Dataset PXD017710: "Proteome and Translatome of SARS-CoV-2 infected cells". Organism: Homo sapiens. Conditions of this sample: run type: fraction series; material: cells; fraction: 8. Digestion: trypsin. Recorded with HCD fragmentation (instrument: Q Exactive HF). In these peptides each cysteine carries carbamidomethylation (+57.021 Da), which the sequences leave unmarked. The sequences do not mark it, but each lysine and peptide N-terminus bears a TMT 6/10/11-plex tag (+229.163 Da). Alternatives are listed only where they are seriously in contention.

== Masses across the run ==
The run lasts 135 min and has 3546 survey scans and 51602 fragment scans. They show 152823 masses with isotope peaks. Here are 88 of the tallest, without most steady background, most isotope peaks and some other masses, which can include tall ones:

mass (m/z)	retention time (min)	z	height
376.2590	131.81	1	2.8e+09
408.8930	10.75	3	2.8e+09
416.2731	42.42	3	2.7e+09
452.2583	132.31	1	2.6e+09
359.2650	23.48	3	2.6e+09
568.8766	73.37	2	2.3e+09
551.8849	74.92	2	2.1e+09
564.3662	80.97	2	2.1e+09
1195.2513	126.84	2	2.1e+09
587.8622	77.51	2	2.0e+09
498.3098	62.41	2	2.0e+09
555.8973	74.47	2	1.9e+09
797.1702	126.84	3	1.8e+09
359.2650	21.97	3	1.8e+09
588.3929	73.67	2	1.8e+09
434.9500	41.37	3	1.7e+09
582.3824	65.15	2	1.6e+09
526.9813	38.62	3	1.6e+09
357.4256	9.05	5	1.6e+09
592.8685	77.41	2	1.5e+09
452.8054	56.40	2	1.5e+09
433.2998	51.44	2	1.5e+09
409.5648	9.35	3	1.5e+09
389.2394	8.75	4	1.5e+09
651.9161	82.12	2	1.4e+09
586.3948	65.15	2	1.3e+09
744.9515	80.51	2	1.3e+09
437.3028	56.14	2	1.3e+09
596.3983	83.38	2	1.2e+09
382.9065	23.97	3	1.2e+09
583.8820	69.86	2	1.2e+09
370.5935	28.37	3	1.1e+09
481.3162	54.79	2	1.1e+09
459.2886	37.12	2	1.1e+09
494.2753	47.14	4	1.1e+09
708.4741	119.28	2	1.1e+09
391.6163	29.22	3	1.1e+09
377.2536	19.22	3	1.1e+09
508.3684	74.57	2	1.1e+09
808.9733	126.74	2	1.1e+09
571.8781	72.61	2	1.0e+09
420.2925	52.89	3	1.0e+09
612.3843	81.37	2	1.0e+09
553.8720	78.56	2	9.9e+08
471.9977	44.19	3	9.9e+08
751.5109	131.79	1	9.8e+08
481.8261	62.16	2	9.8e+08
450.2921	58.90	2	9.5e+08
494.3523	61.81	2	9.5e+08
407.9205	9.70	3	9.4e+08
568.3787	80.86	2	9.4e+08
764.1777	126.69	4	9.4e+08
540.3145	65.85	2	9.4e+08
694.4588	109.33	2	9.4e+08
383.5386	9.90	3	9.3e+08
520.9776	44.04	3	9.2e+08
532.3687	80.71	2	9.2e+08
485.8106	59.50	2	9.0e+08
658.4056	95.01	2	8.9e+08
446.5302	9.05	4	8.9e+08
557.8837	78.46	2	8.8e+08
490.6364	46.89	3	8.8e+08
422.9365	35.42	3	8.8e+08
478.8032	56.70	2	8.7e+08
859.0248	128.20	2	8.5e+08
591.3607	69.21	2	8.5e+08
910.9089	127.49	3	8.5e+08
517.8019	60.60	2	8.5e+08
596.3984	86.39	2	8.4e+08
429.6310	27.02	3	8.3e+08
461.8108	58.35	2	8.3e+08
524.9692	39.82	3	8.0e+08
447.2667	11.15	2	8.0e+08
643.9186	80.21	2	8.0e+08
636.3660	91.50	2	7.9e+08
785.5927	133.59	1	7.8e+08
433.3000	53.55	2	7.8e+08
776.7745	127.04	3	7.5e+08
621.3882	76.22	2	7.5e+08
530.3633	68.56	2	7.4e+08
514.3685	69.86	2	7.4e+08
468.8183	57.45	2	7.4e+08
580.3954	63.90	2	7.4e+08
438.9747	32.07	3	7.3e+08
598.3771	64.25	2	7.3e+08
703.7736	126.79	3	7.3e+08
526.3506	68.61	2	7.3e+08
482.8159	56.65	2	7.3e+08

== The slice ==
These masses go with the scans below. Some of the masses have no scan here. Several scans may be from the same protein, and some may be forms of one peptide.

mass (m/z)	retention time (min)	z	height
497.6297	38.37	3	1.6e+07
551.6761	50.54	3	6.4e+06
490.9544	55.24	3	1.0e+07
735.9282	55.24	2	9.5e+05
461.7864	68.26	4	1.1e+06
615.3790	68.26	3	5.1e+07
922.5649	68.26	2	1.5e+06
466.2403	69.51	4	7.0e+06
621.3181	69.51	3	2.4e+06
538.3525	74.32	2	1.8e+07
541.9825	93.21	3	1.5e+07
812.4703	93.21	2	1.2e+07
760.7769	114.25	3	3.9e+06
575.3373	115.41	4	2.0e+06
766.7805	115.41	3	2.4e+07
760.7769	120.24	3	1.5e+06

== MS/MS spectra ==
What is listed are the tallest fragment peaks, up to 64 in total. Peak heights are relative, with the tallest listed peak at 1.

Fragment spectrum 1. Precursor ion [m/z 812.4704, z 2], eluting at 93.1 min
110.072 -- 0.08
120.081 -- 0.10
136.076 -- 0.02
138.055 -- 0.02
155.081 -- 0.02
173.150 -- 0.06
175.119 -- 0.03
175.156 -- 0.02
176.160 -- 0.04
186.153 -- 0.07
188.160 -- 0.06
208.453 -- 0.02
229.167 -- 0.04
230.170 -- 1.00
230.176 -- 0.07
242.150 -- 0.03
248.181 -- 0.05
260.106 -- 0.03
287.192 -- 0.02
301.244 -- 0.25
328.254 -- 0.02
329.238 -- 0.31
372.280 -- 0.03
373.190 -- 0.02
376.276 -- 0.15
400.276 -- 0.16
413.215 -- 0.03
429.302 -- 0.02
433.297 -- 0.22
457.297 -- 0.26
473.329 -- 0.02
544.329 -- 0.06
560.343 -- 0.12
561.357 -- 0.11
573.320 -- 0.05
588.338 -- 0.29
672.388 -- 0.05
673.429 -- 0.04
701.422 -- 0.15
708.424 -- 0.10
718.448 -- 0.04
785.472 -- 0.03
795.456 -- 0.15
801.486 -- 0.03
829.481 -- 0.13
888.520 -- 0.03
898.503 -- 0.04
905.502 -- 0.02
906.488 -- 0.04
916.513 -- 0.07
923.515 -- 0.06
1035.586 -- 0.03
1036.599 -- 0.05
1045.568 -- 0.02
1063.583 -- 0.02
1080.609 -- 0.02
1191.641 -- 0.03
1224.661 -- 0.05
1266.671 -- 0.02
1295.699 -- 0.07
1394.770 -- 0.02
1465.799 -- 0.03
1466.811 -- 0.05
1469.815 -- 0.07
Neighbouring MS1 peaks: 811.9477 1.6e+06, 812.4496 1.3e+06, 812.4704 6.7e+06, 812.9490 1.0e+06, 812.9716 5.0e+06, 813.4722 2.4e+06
Annotated peaks:
ion	m/z
imm(F)	120.081
intact tag	230.170
int LQ	242.150
int AGM	260.106
a1	301.244
b1	329.238
a2	372.280
int MLQ	373.190
y1	376.276
b2	400.276
a3	429.302
y2	433.297
b3	457.297
y3-NH3	544.329
a4	560.343
y3	561.357
b4	588.338
a5	673.429
b5	701.422
y4	708.424
y5	795.456
a6	801.486
b6	829.481
a7	888.520
b7-H2O	898.503
y6-H2O	905.502
y6-NH3	906.488
b7	916.513
y6	923.515
a8	1035.586
y7	1036.599
b8-H2O	1045.568
b8	1063.583
b9	1191.641
y9	1224.661
y10	1295.699
Putative peptide: VAGMLQSFQGK (prob. 99%)

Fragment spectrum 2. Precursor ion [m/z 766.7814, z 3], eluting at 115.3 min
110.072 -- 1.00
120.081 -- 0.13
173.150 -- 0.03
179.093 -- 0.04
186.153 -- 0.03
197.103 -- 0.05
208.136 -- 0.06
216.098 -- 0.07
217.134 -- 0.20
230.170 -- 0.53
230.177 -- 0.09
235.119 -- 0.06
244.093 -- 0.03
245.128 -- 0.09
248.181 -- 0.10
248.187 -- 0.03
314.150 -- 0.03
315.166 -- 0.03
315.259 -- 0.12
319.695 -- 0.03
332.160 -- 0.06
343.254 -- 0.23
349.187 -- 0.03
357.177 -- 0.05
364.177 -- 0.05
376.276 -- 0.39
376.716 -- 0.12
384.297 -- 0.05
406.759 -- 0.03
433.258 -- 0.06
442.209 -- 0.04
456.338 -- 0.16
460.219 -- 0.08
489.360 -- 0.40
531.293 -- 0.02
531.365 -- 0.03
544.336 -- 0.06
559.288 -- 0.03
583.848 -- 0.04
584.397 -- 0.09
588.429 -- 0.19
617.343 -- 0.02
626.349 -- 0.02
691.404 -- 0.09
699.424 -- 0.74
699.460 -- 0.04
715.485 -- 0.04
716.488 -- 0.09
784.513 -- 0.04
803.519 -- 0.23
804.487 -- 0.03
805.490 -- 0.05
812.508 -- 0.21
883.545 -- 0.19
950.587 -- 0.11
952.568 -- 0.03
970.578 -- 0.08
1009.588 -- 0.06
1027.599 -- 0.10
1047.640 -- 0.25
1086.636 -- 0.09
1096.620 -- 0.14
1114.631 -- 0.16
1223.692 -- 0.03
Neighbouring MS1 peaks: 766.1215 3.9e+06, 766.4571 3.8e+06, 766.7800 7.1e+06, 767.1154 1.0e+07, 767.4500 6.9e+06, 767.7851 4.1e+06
Annotated peaks:
ion	m/z
imm(H)	110.072
imm(F)	120.081
int SQ	216.098
int PF-CO	217.134
intact tag	230.170
int HP	235.119
int QD	244.093
int PF	245.128
int PFS-H2O	314.150
int SQV	315.166
a1	315.259
int PFS	332.160
b1	343.254
int LQD	357.177
y1	376.276
b2	456.338
int PFSQ	460.219
y2	489.360
int PFSQV	559.288
y8-H2O^2+	583.848
b3	584.397
y3	588.429
b10-H2O^2+	617.343
b10^2+	626.349
b4	699.424
y4-NH3	699.460
y4	716.488
a5	784.513
y5	803.519
b5	812.508
b6	883.545
y6	950.587
b7-H2O	952.568
b7	970.578
b8-H2O	1009.588
b8	1027.599
y7	1047.640
a9	1086.636
b9-H2O	1096.620
b9	1114.631
Putative peptide: ILQDIASGSHPFSQVLK (prob. 99%)

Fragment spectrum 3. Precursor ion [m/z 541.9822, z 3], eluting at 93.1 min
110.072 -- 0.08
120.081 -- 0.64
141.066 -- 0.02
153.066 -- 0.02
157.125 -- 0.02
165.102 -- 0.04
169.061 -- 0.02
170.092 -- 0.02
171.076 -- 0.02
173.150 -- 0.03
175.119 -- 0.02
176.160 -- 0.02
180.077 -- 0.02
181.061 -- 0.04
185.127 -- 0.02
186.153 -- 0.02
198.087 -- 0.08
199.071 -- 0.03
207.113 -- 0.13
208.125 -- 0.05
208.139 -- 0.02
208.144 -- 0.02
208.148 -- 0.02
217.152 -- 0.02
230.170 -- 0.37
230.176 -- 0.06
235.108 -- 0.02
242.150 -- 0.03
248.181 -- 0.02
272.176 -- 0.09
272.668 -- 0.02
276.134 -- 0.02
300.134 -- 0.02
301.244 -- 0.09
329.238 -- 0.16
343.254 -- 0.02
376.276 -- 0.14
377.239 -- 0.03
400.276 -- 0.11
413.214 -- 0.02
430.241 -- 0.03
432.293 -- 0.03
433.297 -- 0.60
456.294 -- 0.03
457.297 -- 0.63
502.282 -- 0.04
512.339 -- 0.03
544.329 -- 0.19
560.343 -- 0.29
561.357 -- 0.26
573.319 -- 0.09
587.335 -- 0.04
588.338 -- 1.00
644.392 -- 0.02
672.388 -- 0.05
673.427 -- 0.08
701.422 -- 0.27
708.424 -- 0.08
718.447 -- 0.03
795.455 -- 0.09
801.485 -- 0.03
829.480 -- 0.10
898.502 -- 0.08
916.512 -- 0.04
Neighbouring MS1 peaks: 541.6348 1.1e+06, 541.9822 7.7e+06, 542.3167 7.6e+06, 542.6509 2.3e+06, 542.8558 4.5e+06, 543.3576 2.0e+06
The same neutral mass as scan 1, at another charge and at about the same time. Shared peaks include that scan's b5, b6, b7, y1, y2, y3, y4 and y5.
Annotated peaks:
ion	m/z
imm(F)	120.081
int SF-CO	207.113
y2^2+	217.152
intact tag	230.170
int SF	235.108
int LQ	242.150
y3-NH3^2+	272.668
int FQ	276.134
a1	301.244
b1	329.238
y1	376.276
b2	400.276
y2	433.297
b3	457.297
y3-NH3	544.329
a4	560.343
y3	561.357
b4	588.338
a5	673.427
b5	701.422
y4	708.424
y5	795.455
a6	801.485
b6	829.480
b7-H2O	898.502
b7	916.512
Putative peptide: VAGMLQSFQGK (prob. 99%)

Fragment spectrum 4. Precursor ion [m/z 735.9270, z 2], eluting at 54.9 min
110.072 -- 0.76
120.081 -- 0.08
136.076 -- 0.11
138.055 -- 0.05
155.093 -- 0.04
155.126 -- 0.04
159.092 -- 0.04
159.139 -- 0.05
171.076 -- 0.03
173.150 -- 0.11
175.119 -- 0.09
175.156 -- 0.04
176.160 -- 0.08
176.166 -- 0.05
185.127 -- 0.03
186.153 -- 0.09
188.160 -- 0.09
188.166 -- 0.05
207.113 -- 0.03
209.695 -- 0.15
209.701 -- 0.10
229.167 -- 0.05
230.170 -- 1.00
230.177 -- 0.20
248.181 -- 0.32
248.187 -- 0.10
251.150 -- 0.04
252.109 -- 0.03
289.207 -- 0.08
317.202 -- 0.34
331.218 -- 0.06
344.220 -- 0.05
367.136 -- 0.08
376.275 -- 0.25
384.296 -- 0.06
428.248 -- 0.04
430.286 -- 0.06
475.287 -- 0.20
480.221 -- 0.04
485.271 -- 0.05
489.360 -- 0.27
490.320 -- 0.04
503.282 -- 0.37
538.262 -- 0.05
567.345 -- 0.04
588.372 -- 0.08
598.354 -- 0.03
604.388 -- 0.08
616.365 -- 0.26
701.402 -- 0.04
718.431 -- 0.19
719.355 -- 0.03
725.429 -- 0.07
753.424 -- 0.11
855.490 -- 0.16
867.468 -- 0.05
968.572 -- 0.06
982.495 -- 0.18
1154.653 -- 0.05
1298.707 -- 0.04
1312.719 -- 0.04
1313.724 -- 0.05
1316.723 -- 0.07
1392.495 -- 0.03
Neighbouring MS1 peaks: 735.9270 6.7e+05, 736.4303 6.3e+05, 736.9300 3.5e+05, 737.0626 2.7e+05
Annotated peaks:
ion	m/z
imm(H)	110.072
imm(W)	159.092
intact tag	230.170
int LH	251.150
int HN	252.109
a1	289.207
b1	317.202
int HND	367.136
y1	376.275
y5^2+	428.248
a2	475.287
int LHND	480.221
b2-H2O	485.271
y2	489.360
b2	503.282
a3	588.372
b3-H2O	598.354
y3	604.388
b3	616.365
y4-NH3	701.402
y4	718.431
a4	725.429
b4	753.424
y5	855.490
b5	867.468
y6	968.572
b6	982.495
y7	1154.653
Putative peptide: SWLHNDLK (prob. 99%)

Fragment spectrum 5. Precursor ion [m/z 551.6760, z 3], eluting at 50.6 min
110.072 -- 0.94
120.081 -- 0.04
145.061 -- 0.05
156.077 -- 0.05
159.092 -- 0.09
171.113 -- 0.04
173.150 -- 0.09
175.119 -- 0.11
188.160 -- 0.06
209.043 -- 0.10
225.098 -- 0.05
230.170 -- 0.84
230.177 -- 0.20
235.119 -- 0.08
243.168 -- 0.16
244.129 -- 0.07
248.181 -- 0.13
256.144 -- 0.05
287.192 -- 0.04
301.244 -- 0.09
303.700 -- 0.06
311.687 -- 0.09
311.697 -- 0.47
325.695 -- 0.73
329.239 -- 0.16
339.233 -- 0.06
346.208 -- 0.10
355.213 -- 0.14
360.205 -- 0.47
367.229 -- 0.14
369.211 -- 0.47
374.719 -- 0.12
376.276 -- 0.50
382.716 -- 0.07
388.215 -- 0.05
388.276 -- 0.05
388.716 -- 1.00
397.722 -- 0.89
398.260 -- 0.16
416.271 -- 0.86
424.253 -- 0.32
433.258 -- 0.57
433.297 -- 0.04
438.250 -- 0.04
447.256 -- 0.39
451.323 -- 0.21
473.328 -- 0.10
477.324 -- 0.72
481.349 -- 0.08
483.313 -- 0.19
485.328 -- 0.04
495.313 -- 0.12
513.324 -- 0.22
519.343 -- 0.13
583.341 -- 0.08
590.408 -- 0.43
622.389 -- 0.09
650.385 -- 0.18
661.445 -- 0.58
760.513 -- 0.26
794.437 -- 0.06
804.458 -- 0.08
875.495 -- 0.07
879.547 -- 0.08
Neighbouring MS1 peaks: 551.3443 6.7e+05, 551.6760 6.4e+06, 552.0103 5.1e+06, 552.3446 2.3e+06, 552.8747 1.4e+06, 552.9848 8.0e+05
Annotated peaks:
ion	m/z
imm(H)	110.072
int SG	145.061
int VA	171.113
int HS	225.098
intact tag	230.170
int PH	235.119
int SGV	244.129
y3-NH3^2+	287.192
a1	301.244
b4^2+	325.695
b1	329.239
b5-H2O^2+	360.205
b5^2+	369.211
y1	376.276
a2	388.276
b6-H2O^2+	388.716
b6^2+	397.722
b2-H2O	398.260
b2	416.271
b7-H2O^2+	438.250
b7^2+	447.256
y2	477.324
a3	485.328
b3-H2O	495.313
b3	513.324
y3	590.408
a4	622.389
b4	650.385
y4	661.445
y5	760.513
b6	794.437
b7-H2O	875.495
Putative peptide: VSPHSGVVALTK (prob. 99%)

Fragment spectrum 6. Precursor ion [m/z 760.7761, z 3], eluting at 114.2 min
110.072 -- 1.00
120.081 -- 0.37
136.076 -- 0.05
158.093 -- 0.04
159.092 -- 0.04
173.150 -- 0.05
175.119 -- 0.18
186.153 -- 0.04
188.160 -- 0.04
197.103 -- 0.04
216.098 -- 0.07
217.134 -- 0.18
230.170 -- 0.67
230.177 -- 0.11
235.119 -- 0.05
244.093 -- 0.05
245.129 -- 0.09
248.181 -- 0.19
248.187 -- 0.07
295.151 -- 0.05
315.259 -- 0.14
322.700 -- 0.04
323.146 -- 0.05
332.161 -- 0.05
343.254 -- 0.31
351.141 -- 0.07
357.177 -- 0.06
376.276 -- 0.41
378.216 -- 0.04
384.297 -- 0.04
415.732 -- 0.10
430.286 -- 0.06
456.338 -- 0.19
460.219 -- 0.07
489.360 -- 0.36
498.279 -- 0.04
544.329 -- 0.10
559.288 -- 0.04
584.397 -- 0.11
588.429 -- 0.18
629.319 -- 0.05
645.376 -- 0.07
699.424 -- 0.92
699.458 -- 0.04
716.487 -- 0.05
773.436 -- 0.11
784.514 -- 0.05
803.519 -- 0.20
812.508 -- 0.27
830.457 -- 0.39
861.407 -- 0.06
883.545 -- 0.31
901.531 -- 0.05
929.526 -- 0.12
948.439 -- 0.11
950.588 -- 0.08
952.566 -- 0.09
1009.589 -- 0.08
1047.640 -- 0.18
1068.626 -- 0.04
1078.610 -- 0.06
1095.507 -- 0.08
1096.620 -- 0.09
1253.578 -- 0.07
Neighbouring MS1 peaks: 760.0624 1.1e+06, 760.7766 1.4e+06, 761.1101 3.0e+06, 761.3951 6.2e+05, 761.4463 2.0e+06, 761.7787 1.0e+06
Against scan 2, this peptide measures about 18.02 Da lighter. Recurring here: scan 2's b6, y1, y2, y3, y4, y5, y6 and y7. Shifted by that mass: scan 2's b7 to 952.566, b8 to 1009.589, b9 to 1096.620.
Annotated peaks:
ion	m/z
imm(H)	110.072
imm(F)	120.081
int SQ	216.098
int PF-CO	217.134
intact tag	230.170
int HP	235.119
int QD	244.093
int PF	245.129
a1	315.259
int PFS	332.161
b1	343.254
int S[-18.0106]GSH	351.141
int LQD	357.177
y1	376.276
b2	456.338
int PFSQ	460.219
y2	489.360
int PFSQV	559.288
b3	584.397
y3	588.429
b4	699.424
y4-NH3	699.458
y4	716.487
a5	784.514
y5	803.519
b5	812.508
b6	883.545
y6	950.588
b7	952.566
b8	1009.589
y7	1047.640
a9	1068.626
b9-H2O	1078.610
b9	1096.620
Putative peptide: ILQDIAS[-18.0106]GSHPFSQVLK (prob. 65%); ILQDIASGS[-18.0106]HPFSQVLK (prob. 25%)
Same sequence; the site is what is uncertain.

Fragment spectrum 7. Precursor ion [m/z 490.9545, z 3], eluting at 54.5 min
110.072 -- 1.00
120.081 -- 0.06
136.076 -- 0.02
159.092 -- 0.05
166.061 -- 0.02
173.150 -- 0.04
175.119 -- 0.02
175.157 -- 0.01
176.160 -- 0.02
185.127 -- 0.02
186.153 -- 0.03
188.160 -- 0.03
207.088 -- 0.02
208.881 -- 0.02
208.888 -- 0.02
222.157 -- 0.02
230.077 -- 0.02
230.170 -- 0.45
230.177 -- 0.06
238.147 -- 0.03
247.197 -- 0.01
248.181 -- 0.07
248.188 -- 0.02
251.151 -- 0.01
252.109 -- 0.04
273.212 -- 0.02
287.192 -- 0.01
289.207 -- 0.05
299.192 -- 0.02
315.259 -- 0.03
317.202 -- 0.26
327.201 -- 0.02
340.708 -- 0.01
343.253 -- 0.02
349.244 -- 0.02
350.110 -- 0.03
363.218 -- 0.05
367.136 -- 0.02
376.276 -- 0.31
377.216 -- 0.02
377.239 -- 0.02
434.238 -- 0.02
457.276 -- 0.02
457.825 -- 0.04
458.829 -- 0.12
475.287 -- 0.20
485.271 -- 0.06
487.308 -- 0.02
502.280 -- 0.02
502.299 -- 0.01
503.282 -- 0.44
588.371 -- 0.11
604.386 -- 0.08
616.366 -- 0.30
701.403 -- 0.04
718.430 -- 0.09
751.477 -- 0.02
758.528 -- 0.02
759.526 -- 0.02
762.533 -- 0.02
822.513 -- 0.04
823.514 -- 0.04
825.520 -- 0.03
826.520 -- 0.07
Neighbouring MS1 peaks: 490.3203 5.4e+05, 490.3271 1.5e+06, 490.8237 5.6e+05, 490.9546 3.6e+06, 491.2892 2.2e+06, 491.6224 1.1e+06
The same neutral mass as scan 4, at another charge and at about the same time. The peaks in common include scan 4's b1, b2, b3, y1, y3 and y4.
Annotated peaks:
ion	m/z
imm(H)	110.072
imm(W)	159.092
int ND	230.077
intact tag	230.170
int LH	251.151
int HN	252.109
a1	289.207
b1	317.202
int HND	367.136
y1	376.276
b4^2+	377.216
b5^2+	434.238
a2	475.287
b2	503.282
a3	588.371
y3	604.386
b3	616.366
y4-NH3	701.403
y4	718.430
Putative peptide: SWLHNDLK (prob. 99%)

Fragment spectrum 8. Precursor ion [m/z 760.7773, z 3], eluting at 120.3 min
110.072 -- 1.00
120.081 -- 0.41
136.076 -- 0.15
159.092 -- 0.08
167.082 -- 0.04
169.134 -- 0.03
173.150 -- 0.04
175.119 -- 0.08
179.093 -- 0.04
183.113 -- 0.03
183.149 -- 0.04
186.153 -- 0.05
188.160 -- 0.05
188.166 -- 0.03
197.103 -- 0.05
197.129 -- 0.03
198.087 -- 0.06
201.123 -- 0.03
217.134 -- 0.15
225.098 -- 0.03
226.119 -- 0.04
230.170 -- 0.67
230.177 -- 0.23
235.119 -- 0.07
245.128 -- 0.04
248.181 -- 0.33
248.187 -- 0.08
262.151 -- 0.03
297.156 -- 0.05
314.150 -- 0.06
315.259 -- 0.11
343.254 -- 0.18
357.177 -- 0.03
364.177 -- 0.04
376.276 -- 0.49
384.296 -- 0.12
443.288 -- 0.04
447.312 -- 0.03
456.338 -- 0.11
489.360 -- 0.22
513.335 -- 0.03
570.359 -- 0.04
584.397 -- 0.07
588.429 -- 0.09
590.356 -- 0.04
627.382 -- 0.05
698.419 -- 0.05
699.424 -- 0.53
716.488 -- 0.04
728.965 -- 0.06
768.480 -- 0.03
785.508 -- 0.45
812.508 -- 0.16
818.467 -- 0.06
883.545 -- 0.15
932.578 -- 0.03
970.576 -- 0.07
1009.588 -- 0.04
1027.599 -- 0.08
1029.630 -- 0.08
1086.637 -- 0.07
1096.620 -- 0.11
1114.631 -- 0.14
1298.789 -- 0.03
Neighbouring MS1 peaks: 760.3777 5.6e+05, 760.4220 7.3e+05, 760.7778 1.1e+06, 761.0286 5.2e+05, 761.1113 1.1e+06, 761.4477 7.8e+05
Against scan 2, this peptide measures about 18.01 Da lighter. Shared peaks include that scan's b6, b7, b8, b9, y1, y2, y3 and y4. Moved by the same mass: scan 2's y5 to 785.508, y6 to 932.578, y7 to 1029.630.
Annotated peaks:
ion	m/z
imm(H)	110.072
imm(F)	120.081
int SH-CO	197.103
int S[-18.0106]Q	198.087
int PF-CO	217.134
int SH	225.098
intact tag	230.170
int HP	235.119
int PF	245.128
int S[-18.0106]QV	297.156
int PFS[-18.0106]	314.150
a1	315.259
b1	343.254
int LQD	357.177
y1	376.276
b2	456.338
y2	489.360
b3	584.397
y3	588.429
b4	699.424
y4	716.488
y5-NH3	768.480
y5	785.508
b5	812.508
b6	883.545
y6	932.578
b7	970.576
b8-H2O	1009.588
b8	1027.599
y7	1029.630
a9	1086.637
b9-H2O	1096.620
b9	1114.631
Putative peptide: ILQDIASGSHPFS[-18.0106]QVLK (prob. 90%)

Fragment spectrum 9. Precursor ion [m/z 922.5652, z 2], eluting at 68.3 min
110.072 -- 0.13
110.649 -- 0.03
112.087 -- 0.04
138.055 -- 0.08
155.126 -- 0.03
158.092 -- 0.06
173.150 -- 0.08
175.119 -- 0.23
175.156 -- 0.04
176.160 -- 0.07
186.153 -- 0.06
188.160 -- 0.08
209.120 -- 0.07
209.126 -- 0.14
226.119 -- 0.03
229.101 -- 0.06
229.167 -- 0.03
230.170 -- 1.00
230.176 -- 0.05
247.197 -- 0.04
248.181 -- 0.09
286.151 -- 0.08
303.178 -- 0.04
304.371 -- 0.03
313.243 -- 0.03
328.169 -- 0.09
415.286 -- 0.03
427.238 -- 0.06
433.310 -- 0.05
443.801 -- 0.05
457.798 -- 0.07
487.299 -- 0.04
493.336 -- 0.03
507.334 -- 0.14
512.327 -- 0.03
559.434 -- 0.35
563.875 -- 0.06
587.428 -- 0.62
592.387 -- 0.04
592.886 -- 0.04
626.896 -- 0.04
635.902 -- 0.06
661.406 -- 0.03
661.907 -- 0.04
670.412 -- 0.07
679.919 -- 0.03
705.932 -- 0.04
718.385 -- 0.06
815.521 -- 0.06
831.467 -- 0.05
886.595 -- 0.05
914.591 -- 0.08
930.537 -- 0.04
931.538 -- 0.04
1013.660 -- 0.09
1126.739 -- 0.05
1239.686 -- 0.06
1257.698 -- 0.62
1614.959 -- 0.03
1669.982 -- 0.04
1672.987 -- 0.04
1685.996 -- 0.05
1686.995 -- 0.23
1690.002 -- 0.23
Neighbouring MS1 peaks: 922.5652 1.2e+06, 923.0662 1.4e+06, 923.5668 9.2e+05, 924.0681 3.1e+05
Annotated peaks:
ion	m/z
imm(R-NH3)	112.087
y1-NH3	158.092
y1	175.119
int PM	229.101
intact tag	230.170
y2-NH3	286.151
y2	303.178
int PMV	328.169
int PMVV	427.238
y4	487.299
a1	559.434
b6^2+	563.875
b1	587.428
b7^2+	592.387
b7^2+ iso1	592.886
b8-H2O^2+	626.896
b8^2+	635.902
b9-H2O^2+	670.412
b10-H2O^2+	705.932
y7	718.385
b3	815.521
y8	831.467
a4	886.595
b4	914.591
y9	930.537
y9 iso1	931.538
b5	1013.660
b6	1126.739
y12-H2O	1239.686
y12	1257.698
Putative peptide: KPMVVLGSSALQR (prob. 99%)

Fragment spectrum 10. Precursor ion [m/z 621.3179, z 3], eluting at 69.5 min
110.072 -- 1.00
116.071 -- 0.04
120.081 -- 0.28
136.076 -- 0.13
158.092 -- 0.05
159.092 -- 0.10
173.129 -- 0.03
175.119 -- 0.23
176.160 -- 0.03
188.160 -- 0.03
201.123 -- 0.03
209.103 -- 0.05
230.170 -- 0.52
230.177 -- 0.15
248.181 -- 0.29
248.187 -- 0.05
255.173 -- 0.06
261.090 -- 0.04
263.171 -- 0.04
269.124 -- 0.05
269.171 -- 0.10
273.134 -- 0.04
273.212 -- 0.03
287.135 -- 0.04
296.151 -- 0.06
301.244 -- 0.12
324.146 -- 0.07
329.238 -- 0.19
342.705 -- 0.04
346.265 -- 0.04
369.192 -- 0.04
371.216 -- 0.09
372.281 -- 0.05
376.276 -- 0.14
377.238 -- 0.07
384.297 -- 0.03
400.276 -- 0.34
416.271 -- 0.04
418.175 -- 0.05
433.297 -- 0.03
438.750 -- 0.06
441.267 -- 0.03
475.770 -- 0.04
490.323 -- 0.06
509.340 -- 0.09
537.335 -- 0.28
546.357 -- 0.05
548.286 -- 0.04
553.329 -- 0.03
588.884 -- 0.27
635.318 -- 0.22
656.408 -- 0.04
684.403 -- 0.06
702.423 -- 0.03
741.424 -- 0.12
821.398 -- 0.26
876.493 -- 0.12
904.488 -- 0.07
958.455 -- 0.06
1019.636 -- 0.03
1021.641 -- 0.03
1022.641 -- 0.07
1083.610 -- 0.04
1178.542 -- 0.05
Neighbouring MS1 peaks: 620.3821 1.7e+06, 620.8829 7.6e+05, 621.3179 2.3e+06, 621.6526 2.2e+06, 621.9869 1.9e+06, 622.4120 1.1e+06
Annotated peaks:
ion	m/z
imm(H)	110.072
imm(F)	120.081
imm(Y)	136.076
y1-NH3	158.092
imm(W)	159.092
int SL-CO	173.129
y1	175.119
int SL	201.123
int AH	209.103
intact tag	230.170
int ME	261.090
b3^2+	269.171
y2-NH3	287.135
int HW-CO	296.151
a1	301.244
int HW	324.146
b1	329.238
b4^2+	342.705
b5^2+	371.216
a2	372.281
b2	400.276
y3-NH3	418.175
a3	509.340
b3	537.335
y4	548.286
y5	635.318
a4	656.408
b4	684.403
b5	741.424
y6	821.398
a6	876.493
b6	904.488
y7	958.455
y9	1178.542
Putative peptide: VAHFGYHWSLMER (prob. 99%)

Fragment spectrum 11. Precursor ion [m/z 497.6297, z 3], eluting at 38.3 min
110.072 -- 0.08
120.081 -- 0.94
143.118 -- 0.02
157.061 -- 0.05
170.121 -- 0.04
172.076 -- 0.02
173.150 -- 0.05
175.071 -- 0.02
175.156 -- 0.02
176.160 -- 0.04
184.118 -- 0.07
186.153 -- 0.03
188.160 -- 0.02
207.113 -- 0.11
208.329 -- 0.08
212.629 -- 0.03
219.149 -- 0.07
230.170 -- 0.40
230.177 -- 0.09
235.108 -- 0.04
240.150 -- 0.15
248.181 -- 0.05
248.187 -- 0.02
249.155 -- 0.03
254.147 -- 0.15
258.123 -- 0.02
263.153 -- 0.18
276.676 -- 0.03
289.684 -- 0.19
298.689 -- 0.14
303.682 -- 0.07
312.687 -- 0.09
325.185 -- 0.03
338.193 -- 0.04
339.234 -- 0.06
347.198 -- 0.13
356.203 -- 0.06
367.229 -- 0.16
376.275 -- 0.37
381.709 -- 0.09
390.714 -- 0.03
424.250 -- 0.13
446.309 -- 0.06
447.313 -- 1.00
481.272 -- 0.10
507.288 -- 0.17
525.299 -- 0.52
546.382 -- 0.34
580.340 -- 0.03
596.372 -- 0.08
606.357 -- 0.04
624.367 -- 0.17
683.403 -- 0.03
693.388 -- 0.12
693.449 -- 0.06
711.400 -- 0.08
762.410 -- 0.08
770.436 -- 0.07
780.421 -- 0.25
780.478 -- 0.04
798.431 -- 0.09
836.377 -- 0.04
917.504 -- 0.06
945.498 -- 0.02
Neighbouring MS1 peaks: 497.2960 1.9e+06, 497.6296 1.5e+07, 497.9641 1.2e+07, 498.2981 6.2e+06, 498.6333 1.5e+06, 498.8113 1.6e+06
Annotated peaks:
ion	m/z
imm(H)	110.072
imm(F)	120.081
int SS-H2O	157.061
int SS	175.071
b1^2+	184.118
int SF-CO	207.113
b2^2+	212.629
intact tag	230.170
int SF	235.108
b3-H2O^2+	254.147
b3^2+	263.153
b4-H2O^2+	303.682
b4^2+	312.687
a1	339.234
b5-H2O^2+	347.198
b5^2+	356.203
b1	367.229
y1	376.275
b6-H2O^2+	390.714
b2	424.250
y2	447.313
b3-H2O	507.288
b3	525.299
y3	546.382
a4	596.372
b4-H2O	606.357
b4	624.367
a5	683.403
b5-H2O	693.388
y4	693.449
b5	711.400
a6	770.436
b6-H2O	780.421
y5	780.478
b6	798.431
a7	917.504
b7	945.498
Putative peptide: HGTVSSFVAK (prob. 99%)

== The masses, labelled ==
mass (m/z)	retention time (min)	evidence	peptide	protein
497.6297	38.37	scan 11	HGTVSSFVAK	FBLN1
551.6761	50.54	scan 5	VSPHSGVVALTK	FBLN1
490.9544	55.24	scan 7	SWLHNDLK	NDUFS1
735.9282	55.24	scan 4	SWLHNDLK	NDUFS1
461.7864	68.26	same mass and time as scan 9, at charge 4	KPMVVLGSSALQR	NDUFS1
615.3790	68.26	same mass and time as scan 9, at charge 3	KPMVVLGSSALQR	NDUFS1
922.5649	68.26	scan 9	KPMVVLGSSALQR	NDUFS1
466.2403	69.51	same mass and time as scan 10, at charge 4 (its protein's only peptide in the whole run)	VAHFGYHWSLMER	NDUFA1 (rests on one peptide)
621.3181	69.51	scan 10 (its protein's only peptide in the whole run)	VAHFGYHWSLMER	NDUFA1 (rests on one peptide)
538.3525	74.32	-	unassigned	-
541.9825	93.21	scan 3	VAGMLQSFQGK	NDUFS1
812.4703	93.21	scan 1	VAGMLQSFQGK	NDUFS1
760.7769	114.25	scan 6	ILQDIAS[-18.0106]GSHPFSQVLK (site uncertain)	NDUFS1
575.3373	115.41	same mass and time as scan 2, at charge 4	ILQDIASGSHPFSQVLK	NDUFS1
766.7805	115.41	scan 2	ILQDIASGSHPFSQVLK	NDUFS1
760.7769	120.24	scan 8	ILQDIASGSHPFS[-18.0106]QVLK	NDUFS1

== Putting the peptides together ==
- Scans 1, 2, 3, 4, 6, 7, 8 and 9: 4 peptides of NADH-ubiquinone oxidoreductase 75 kDa subunit, mitochondrial (NDUFS1, P28331). These scans cover residues 326-336, 421-428, 451-467 and 471-483 of its 727 residues.
- Scans 5 and 11: 2 peptides of Isoform C of Fibulin-1 (FBLN1, P23142-4). These scans cover residues 635-646 and 665-674 of its 683 residues.